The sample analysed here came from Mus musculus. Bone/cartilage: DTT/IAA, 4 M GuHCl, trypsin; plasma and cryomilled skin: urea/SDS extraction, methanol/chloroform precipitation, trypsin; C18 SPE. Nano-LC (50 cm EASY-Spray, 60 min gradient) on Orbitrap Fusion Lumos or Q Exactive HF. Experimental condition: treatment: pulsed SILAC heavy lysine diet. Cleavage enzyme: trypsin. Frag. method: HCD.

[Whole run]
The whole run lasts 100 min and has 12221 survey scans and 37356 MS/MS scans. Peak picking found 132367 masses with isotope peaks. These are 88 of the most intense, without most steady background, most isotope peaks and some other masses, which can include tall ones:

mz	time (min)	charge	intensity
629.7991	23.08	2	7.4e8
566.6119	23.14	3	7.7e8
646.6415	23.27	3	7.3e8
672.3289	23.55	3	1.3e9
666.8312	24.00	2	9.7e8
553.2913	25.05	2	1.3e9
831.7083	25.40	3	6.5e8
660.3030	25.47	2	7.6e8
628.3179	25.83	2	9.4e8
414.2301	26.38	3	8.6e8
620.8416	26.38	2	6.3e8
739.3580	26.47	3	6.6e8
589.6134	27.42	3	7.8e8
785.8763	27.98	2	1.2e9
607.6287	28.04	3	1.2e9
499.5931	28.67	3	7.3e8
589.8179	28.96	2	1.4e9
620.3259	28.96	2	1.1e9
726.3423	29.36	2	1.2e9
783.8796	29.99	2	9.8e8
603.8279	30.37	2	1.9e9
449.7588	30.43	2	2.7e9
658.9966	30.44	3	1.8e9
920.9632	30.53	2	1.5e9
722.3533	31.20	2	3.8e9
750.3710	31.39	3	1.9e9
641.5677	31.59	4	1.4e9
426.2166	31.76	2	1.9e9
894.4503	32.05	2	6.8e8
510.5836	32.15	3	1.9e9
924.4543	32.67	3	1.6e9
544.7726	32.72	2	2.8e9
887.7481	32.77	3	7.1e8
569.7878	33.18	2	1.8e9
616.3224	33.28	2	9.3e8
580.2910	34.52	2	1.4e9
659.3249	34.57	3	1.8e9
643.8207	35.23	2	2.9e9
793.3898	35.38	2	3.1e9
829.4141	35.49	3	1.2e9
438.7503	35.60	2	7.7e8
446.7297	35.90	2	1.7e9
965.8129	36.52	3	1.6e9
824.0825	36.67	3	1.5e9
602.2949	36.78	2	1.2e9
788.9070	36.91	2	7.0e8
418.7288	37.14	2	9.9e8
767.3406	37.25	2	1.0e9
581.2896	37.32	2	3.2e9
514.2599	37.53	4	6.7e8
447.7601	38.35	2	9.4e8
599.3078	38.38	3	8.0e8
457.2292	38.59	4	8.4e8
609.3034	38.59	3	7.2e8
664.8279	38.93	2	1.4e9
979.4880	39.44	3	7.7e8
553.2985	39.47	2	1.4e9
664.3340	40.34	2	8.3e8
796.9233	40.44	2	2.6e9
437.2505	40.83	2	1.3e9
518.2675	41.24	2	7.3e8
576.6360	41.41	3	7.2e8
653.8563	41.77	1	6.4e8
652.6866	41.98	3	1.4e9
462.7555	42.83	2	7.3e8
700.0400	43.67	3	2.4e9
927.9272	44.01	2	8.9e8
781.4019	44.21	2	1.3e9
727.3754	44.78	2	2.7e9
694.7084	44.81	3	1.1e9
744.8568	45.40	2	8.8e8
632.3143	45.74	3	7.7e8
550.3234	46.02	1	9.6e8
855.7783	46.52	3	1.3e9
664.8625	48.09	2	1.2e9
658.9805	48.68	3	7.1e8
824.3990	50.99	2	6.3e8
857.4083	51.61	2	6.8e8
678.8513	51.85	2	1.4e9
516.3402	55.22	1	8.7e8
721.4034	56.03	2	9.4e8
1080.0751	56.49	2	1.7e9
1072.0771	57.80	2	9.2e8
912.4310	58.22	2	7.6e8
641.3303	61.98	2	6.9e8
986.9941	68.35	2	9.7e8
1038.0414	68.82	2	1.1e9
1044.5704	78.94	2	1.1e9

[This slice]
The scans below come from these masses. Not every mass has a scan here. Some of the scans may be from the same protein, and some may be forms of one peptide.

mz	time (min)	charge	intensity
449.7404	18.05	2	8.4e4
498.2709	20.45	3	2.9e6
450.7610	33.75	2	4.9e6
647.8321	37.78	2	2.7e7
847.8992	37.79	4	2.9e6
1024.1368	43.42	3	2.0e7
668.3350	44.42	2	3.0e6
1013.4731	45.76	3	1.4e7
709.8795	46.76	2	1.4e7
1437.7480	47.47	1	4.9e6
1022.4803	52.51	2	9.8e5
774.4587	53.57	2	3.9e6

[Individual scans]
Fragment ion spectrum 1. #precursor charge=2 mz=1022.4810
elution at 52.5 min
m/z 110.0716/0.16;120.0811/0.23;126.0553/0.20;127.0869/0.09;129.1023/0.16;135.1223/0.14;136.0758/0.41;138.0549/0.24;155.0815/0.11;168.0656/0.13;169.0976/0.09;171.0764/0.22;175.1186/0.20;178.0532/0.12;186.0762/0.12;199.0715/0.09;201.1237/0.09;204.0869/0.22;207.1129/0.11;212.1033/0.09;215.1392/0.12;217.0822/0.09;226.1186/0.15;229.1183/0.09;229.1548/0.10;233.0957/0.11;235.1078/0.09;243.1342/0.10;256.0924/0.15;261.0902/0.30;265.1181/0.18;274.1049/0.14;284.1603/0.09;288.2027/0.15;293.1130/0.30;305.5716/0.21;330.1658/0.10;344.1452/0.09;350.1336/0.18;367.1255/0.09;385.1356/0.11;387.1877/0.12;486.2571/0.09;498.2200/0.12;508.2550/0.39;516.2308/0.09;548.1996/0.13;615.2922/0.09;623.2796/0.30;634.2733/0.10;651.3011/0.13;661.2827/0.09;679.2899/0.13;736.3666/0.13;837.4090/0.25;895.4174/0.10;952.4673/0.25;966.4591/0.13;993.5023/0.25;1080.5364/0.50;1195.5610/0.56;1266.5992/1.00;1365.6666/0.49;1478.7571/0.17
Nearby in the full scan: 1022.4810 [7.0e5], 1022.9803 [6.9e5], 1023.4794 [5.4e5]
Explained peaks:
y_1 +R	175.1186
y_4 +TTM	508.2550
y_5 +D	623.2796
y_6 +I	736.3666
y_7 +T	837.4090
y_9 +GV	993.5023
y_10 +S	1080.5364
y_11 +D	1195.5610
y_12 +A	1266.5992
y_13 +V	1365.6666
y_14 +L	1478.7571
b_2 +YE	293.1130
b_3 +G	350.1336
b_6 +SEL	679.2899
b_5-H2O	548.1996
b_6-H2O	661.2827
a_2	265.1181
a_6	651.3011
int. SE-H2O	199.0715
int. VT	201.1237
int. TI	215.1392
int. SE	217.0822
int. ID	229.1183
int. TM	233.0957
int. EL	243.1342
int. EGS-H2O	256.0924
int. EGS	274.1049
int. SEL	330.1658
int. GSEL	387.1877
imm. Y	136.0758
Top candidate: YEGSELVADSGVTIDTTMR
Certainty: very high
From: Thrombospondin-4 (Thbs4, Q9Z1T2)

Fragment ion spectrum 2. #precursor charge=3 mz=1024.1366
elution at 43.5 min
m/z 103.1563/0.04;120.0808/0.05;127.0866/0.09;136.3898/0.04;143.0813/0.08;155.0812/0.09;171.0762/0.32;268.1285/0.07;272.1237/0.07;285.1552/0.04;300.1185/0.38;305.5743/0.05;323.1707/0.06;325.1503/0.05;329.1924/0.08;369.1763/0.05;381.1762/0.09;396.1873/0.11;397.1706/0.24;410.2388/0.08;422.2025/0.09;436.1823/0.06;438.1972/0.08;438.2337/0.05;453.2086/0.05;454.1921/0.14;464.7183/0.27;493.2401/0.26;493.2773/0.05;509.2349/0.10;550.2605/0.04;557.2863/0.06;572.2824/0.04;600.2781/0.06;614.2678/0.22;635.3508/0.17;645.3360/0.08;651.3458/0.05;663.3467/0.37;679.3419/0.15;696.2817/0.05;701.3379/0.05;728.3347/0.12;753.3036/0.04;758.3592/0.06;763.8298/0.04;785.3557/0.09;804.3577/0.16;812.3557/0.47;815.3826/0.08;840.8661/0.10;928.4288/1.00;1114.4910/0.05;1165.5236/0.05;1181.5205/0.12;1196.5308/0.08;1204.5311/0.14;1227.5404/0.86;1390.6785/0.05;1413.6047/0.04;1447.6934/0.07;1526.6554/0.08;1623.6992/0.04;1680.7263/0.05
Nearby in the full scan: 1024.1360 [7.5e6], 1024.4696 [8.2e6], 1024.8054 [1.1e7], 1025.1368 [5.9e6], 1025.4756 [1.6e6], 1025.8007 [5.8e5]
Explained peaks:
y_3 +GPR	329.1924
y_5 +PM	557.2863
y_7 +SG	701.3379
y_8 +G	758.3592
y_9 +G	815.3826
y_10 +P(ox)	928.4288
y_10^2+	464.7183
y_12 +GE	1114.4910
y_13 +P(ox)	1227.5404
y_13^2+	614.2678
y_15 +GE	1413.6047
y_16 +P(ox)	1526.6554
y_16^2+	763.8298
y_17 +P	1623.6992
y_17^2+	812.3557
y_18 +G	1680.7263
y_18^2+	840.8661
y_25^2+	1204.5311
b_5	438.2337
b_8 +PGA	663.3467
b_15	1390.6785
b_16 +G	1447.6934
b_4-H2O	323.1707
b_8-H2O	645.3360
a_5	410.2388
a_8	635.3508
int. GP-CO	127.0866
int. P(ox)G-CO	143.0813
int. GP	155.0812
int. P(ox)G	171.0762
int. P(ox)GP	268.1285
int. P(ox)GE	300.1185
int. GPP(ox)G	325.1503
int. P(ox)GPQ	396.1873
int. PP(ox)GE	397.1706
int. P(ox)GPPG	422.2025
int. P(ox)GPQG	453.2086
int. P(ox)GPPGA	493.2401
int. P(ox)GPQGF	600.2781
imm. F	120.0808
Top candidate: GLP(ox)GPPGAP(ox)GPQGFQGPP(ox)GEP(ox)GEP(ox)GGSGPMGPR
Certainty: very low
From: Collagen alpha-1(I) chain (Col1a1, P11087), if the peptide is right

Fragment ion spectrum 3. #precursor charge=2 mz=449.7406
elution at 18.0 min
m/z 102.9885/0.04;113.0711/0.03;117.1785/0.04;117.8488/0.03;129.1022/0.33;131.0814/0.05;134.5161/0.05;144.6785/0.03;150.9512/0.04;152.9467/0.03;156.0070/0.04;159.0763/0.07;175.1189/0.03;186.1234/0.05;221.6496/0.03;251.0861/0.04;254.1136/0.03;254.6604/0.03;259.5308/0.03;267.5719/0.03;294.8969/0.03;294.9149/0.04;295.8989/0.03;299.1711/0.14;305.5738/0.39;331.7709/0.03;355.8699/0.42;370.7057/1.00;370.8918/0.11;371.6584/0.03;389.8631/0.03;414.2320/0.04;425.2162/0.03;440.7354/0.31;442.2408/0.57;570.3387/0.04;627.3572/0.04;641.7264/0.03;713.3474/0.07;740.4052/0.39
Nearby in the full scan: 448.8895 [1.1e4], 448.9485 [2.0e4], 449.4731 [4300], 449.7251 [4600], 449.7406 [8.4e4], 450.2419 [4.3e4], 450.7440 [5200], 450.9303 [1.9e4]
Explained peaks:
y_1 +R	175.1189
y_4 +P(ox)GP	442.2408
y_5 +K	570.3387
y_6 +G	627.3572
y_7 +P(ox)	740.4052
y_7^2+	370.7057
b_2 +GT	159.0763
y_4-NH3	425.2162
b_3-H2O	254.1136
a_2	131.0814
precursor-H2O^2+	440.7354
int. GK	186.1234
int. P(ox)GK	299.1711
Top candidate: GTP(ox)GKP(ox)GPR
Certainty: moderate
From: Collagen alpha-1(V) chain (Col5a1, O88207), if the peptide is right

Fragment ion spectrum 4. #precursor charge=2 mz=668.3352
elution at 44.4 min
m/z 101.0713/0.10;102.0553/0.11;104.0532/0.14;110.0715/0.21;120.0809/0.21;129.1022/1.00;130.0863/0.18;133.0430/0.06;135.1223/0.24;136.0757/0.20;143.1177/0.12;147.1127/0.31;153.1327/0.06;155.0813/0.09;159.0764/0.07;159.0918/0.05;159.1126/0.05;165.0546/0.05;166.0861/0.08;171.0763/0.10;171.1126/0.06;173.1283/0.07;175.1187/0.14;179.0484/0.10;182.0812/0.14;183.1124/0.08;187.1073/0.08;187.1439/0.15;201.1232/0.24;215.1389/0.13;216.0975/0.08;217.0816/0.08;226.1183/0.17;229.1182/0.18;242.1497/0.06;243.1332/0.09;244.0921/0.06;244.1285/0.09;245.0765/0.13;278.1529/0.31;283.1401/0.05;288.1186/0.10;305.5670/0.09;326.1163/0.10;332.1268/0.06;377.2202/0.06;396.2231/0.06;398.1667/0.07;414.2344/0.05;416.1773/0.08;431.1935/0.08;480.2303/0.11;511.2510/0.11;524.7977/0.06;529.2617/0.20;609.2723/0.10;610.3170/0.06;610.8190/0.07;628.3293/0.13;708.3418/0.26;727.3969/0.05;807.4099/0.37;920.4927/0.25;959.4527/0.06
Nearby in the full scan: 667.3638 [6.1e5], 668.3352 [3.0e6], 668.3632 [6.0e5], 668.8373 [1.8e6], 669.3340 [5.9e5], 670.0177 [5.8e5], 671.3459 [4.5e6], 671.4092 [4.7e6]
Explained peaks:
y_1 +K	147.1127
y_2 +M	278.1529
y_3 +V	377.2202
y_4 +C	480.2303
y_5 +E	609.2723
y_6 +V	708.3418
y_7 +V	807.4099
y_8 +L	920.4927
y_9^2+ +K	524.7977
y_11^2+ +GD	610.8190
b_4	416.1773
b_5 +L	529.2617
b_6 +V	628.3293
b_7 +V	727.3969
b_9 +EC	959.4527
y_1-H2O	129.1022
y_1-NH3	130.0863
b_4-H2O	398.1667
b_5-H2O	511.2510
b_6-H2O	610.3170
int. VEC	332.1268
int. GDKL	414.2344
int. VVEC	431.1935
imm. E	102.0553
imm. M	104.0532
Top candidate: DGDKLVVECVMK
Certainty: very high
From: Fatty acid-binding protein, adipocyte (Fabp4, P04117)

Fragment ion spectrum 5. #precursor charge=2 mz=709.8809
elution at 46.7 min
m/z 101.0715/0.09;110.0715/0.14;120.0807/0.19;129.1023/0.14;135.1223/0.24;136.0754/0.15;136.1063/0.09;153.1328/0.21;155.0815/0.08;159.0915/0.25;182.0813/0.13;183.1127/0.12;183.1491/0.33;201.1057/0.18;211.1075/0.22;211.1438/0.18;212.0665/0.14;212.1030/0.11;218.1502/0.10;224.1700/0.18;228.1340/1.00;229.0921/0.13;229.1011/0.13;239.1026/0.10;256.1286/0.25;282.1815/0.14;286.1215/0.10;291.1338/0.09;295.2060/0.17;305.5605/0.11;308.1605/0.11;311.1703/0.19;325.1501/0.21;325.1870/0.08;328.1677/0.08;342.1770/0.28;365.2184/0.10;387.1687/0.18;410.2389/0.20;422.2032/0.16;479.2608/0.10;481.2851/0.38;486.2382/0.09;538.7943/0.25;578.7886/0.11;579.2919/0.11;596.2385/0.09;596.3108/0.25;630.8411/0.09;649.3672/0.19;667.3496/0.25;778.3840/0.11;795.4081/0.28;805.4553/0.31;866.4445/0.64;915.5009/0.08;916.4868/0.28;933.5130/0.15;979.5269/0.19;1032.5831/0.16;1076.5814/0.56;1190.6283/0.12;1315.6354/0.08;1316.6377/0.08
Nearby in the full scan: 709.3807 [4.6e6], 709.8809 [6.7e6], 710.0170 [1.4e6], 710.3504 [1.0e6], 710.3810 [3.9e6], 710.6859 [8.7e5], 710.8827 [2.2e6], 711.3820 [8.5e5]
Explained peaks:
y_2 +AK	218.1502
y_3 +F	365.2184
y_4 +N	479.2608
y_6 +GI	649.3672
y_8 +GV	805.4553
y_9 +Q	933.5130
y_10 +V	1032.5831
y_12^2+ +PM	630.8411
b_3 +TGP	256.1286
b_4 +M	387.1687
b_5 +V	486.2382
y_1-H2O	129.1023
y_9-NH3	916.4868
a_3	228.1340
int. GPM	286.1215
int. PMV	328.1677
int. QGVG	342.1770
imm. Q	101.0715
imm. F	120.0807
Top candidate: TGPMVQGVGINFAK
Certainty: high
From: Thrombospondin-4 (Thbs4, Q9Z1T2)

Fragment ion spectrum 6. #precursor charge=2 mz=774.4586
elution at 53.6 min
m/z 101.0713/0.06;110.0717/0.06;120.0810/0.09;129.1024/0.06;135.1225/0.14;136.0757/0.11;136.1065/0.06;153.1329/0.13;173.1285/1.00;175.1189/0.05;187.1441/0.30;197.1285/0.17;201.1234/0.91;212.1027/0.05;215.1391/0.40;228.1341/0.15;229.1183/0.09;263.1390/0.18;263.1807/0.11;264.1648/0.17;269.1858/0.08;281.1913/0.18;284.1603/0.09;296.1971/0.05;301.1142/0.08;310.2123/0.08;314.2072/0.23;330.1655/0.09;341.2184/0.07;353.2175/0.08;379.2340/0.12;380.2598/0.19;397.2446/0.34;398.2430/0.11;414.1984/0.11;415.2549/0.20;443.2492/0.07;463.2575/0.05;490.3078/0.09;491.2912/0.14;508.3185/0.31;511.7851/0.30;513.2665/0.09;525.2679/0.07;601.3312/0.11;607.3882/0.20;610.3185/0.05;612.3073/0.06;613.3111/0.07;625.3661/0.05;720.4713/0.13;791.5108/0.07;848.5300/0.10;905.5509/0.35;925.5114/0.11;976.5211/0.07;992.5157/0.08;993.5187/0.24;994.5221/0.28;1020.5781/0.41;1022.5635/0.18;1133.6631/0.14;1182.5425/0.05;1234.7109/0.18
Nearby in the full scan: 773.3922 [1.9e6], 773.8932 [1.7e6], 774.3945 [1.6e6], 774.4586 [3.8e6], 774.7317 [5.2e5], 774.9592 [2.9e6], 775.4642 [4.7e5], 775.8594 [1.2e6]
Explained peaks:
y_1 +K(+6)	153.1329
y_2 +Q	281.1913
y_3 +V	380.2598
y_4 +Q	508.3185
y_5 +V	607.3882
y_6 +L	720.4713
y_7 +A	791.5108
y_8 +G	848.5300
y_9 +G	905.5509
y_10 +D	1020.5781
y_11 +L	1133.6631
y_12 +T	1234.7109
b_2 +SI	201.1234
b_3 +I	314.2072
b_4 +T	415.2549
y_1-H2O	135.1225
y_1-NH3	136.1065
y_2-H2O	263.1807
y_2-NH3	264.1648
y_4-H2O	490.3078
y_4-NH3	491.2912
b_3-H2O	296.1971
b_4-H2O	397.2446
a_2	173.1285
int. IT-CO	187.1441
int. IT-H2O	197.1285
int. IT	215.1391
int. VQ	228.1341
int. LD	229.1183
int. DGGA	301.1142
int. TLD	330.1655
int. LVQ	341.2184
int. ITLD	443.2492
imm. Q	101.0713
Top candidate: SIITLDGGALVQVQK(+6)
Certainty: very high
From: Fatty acid-binding protein, adipocyte (Fabp4, P04117)

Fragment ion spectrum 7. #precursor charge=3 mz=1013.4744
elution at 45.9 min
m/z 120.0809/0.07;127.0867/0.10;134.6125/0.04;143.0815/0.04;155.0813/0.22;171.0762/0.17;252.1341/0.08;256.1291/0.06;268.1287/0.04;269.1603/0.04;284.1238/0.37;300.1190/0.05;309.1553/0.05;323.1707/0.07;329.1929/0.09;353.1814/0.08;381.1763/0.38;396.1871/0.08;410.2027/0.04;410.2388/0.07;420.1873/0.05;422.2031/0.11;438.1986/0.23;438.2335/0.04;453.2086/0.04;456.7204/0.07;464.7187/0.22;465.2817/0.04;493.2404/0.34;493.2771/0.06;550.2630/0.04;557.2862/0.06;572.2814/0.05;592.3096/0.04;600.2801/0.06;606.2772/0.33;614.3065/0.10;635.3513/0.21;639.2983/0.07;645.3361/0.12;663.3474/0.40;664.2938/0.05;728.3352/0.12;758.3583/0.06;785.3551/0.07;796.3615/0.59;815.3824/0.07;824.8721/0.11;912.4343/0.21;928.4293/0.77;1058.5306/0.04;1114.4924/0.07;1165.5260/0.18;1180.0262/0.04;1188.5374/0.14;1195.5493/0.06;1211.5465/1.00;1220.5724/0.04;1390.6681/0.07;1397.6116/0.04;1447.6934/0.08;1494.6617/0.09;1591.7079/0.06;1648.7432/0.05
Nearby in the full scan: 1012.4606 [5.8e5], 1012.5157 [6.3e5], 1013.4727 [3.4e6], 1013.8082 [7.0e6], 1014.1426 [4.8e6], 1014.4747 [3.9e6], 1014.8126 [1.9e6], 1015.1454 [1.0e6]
Explained peaks:
y_3 +GPR	329.1929
y_5 +PM	557.2862
y_6 +G	614.3065
y_8 +GS	758.3583
y_9 +G	815.3824
y_10 +P(ox)	928.4293
y_10^2+	464.7187
y_12 +GE	1114.4924
y_13 +P	1211.5465
y_13^2+	606.2772
y_15 +GE	1397.6116
y_16 +P	1494.6617
y_17 +P	1591.7079
y_17^2+	796.3615
y_18 +G	1648.7432
y_18^2+	824.8721
y_25^2+	1188.5374
b_5	438.2335
b_7 +PG	592.3096
b_8 +A	663.3474
b_12	1058.5306
b_15 +GFQ	1390.6681
b_16 +G	1447.6934
y_25-NH3^2+	1180.0262
b_4-H2O	323.1707
b_8-H2O	645.3361
a_5	410.2388
a_8	635.3513
int. GP-CO	127.0867
int. P(ox)G-CO	143.0815
int. GP	155.0813
int. P(ox)G	171.0762
int. GPP	252.1341
int. P(ox)GP	268.1287
int. PGE	284.1238
int. GEP(ox)	300.1190
int. GPPG	309.1553
int. PPGE	381.1763
int. P(ox)GPQ	396.1871
int. P(ox)GPPG	422.2031
int. PGEPG	438.1986
int. P(ox)GPQG	453.2086
int. P(ox)GPPGA	493.2404
int. P(ox)GPQGF	600.2801
imm. F	120.0809
Top candidate: GLP(ox)GPPGAP(ox)GPQGFQGPPGEPGEP(ox)GGSGPMGPR
Certainty: moderate
From: Collagen alpha-1(I) chain (Col1a1, P11087), if the peptide is right

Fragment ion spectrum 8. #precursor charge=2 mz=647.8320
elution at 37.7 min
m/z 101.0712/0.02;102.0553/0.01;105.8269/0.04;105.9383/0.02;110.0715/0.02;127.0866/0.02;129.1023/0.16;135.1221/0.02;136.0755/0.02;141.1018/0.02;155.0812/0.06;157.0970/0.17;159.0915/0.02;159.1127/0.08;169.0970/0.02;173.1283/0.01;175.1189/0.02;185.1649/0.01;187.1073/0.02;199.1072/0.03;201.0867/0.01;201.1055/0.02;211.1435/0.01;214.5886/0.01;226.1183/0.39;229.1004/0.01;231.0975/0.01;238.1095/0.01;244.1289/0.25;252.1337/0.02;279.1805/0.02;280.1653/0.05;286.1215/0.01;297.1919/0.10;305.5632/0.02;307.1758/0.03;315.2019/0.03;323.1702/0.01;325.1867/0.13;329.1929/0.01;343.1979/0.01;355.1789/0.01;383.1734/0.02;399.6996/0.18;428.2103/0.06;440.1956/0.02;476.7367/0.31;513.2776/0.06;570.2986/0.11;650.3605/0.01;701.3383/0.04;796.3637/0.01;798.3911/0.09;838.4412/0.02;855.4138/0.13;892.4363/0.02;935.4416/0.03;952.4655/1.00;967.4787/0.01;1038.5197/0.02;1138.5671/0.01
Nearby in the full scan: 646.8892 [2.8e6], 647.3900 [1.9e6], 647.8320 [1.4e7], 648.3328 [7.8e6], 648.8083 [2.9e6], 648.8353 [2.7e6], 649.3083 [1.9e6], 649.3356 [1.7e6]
Explained peaks:
y_1 +R	175.1189
y_3 +GP	329.1929
y_5 +PS	513.2776
y_6 +G	570.2986
y_7 +M	701.3383
y_8 +P	798.3911
y_8^2+	399.6996
y_9 +G	855.4138
y_9^2+	428.2103
y_10 +P	952.4655
y_10^2+	476.7367
y_12 +SV	1138.5671
b_2 +GV	157.0970
b_3 +S	244.1289
b_4 +V	343.1979
y_10-NH3	935.4416
b_3-H2O	226.1183
b_4-H2O	325.1867
a_2	129.1023
a_4	315.2019
int. PG-CO	127.0866
int. PG	155.0812
int. VS-CO	159.1127
int. VS-H2O	169.0970
int. VS	187.1073
int. PM-CO	201.1055
int. PM	229.1004
int. PGP	252.1337
int. GPM	286.1215
int. PGPM	383.1734
int. PGPMG	440.1956
Top candidate: GVSVPGPMGPSGPR
Certainty: very high
From: Collagen alpha-1(I) chain (Col1a1, P11087)

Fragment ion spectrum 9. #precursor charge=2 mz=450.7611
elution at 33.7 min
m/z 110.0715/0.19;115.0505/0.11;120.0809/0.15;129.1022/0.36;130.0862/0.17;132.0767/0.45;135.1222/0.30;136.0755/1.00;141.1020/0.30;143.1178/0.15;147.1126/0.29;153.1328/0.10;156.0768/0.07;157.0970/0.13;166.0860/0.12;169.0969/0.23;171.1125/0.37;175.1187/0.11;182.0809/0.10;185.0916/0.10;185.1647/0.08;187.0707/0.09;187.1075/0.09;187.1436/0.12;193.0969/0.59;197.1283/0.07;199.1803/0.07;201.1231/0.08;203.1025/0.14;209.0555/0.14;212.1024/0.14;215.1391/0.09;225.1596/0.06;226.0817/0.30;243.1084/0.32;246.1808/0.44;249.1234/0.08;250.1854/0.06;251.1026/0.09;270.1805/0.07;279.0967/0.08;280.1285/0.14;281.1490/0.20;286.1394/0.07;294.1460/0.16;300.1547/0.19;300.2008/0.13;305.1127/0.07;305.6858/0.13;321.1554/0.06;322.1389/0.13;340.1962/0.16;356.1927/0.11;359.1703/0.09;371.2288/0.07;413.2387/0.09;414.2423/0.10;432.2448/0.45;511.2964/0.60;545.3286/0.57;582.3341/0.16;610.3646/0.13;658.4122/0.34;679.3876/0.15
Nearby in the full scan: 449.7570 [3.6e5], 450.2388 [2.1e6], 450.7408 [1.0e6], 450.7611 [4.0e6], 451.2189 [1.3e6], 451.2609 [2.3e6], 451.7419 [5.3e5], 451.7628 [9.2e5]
Explained peaks:
y_1 +K	147.1126
y_2 +V	246.1808
y_4 +GE	432.2448
y_5 +L	545.3286
y_6 +L	658.4122
b_2 +NQ	243.1084
b_3 +L	356.1927
y_1-H2O	129.1022
y_1-NH3	130.0862
b_2-NH3	226.0817
int. GEV	286.1394
int. LGE	300.1547
int. LLGE	413.2387
Top candidate: NQLLGEVK
Certainty: very high
From: Thrombospondin-4 (Thbs4, Q9Z1T2)

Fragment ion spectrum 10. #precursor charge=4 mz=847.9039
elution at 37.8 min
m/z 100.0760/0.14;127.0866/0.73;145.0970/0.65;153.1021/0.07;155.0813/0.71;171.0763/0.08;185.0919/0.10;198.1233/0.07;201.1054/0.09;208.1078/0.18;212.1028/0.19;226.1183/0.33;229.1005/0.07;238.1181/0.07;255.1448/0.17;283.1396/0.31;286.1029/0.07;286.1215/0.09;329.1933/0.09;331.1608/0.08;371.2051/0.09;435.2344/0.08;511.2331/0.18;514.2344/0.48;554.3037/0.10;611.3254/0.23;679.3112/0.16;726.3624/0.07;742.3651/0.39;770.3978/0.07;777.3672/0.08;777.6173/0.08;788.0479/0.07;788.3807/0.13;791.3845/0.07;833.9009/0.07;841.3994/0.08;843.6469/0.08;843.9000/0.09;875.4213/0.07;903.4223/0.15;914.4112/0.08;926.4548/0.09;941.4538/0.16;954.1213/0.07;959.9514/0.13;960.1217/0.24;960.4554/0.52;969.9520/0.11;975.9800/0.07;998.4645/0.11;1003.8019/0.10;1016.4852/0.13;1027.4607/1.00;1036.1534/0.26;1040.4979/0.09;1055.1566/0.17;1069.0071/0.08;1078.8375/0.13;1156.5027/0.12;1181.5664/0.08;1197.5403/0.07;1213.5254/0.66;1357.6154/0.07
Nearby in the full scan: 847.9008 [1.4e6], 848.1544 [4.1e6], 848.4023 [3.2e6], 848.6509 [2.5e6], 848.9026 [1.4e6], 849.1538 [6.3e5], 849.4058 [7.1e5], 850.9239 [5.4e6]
Explained peaks: none made
Top candidate: unidentified

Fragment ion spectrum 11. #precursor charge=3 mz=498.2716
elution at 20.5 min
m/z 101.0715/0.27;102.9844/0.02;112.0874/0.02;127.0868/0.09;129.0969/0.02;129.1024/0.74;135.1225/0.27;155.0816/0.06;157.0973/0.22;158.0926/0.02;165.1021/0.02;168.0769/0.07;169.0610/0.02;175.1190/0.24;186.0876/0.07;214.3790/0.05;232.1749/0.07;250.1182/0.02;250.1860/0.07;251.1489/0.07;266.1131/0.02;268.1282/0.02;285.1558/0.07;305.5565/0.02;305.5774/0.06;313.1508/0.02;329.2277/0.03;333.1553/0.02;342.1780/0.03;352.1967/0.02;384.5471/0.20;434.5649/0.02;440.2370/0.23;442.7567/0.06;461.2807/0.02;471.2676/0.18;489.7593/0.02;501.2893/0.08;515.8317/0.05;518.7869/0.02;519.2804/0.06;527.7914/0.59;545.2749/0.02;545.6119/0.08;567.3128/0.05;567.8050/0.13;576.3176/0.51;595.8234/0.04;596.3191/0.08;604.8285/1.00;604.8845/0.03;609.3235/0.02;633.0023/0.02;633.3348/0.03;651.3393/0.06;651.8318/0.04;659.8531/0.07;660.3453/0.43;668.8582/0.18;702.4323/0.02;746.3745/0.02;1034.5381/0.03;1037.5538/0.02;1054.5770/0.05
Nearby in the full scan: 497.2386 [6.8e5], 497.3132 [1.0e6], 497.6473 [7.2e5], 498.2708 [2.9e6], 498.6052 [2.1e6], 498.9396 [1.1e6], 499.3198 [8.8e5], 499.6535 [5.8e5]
Explained peaks:
y_1 +R	175.1190
y_4 +P(ox)GR	501.2893
y_4^2+	251.1489
y_8^2+	442.7567
y_9^2+ +G	471.2676
y_10 +P(ox)	1054.5770
y_10^2+	527.7914
y_11^2+ +P	576.3176
y_12^2+ +G	604.8285
y_13^2+ +Q	668.8582
b_2 +GV	157.0973
b_3 +Q	285.1558
b_4 +G	342.1780
b_14^2+	659.8531
y_1-NH3	158.0926
y_10-NH3	1037.5538
y_10-H2O^2+	518.7869
y_10-NH3^2+	519.2804
y_11-H2O^2+	567.3128
y_11-NH3^2+	567.8050
y_12-H2O^2+	595.8234
y_12-NH3^2+	596.3191
y_13-NH3^2+	660.3453
b_3-NH3	268.1282
b_14-NH3^2+	651.3393
a_2	129.1024
int. GP-CO	127.0868
int. GP	155.0816
int. QG	186.0876
int. GPTG	313.1508
imm. Q	101.0715
imm. R-NH3	112.0874
Top candidate: GVQGPP(ox)GPTGKP(ox)GRR
Certainty: moderate
From: Collagen alpha-1(V) chain (Col5a1, O88207), if the peptide is right

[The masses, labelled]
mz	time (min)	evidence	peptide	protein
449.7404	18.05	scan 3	GTP(ox)GKP(ox)GPR (uncertain)	Col5a1, if the peptide is right
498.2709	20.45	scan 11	GVQGPP(ox)GPTGKP(ox)GRR (uncertain)	Col5a1, if the peptide is right
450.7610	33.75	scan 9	NQLLGEVK	Thbs4
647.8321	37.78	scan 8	GVSVPGPMGPSGPR	Col1a1
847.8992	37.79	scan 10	unknown	-
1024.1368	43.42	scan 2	GLP(ox)GPPGAP(ox)GPQGFQGPP(ox)GEP(ox)GEP(ox)GGSGPMGPR (only a guess)	Col1a1, if the peptide is right
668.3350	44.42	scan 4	DGDKLVVECVMK	Fabp4
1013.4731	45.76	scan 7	GLP(ox)GPPGAP(ox)GPQGFQGPPGEPGEP(ox)GGSGPMGPR (uncertain)	Col1a1, if the peptide is right
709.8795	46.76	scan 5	TGPMVQGVGINFAK	Thbs4
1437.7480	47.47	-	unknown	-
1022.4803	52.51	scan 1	YEGSELVADSGVTIDTTMR	Thbs4
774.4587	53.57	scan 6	SIITLDGGALVQVQK(+6)	Fabp4

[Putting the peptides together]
- Scans 1, 5 and 9: 3 peptides of Thrombospondin-4 (Thbs4, Q9Z1T2). These scans cover residues 233-240, 360-373 and 901-919 of its 963 residues.
- Scans 4 and 6: 2 peptides of Fatty acid-binding protein, adipocyte (Fabp4, P04117). These scans cover residues 83-97 and 110-121 of its 132 residues.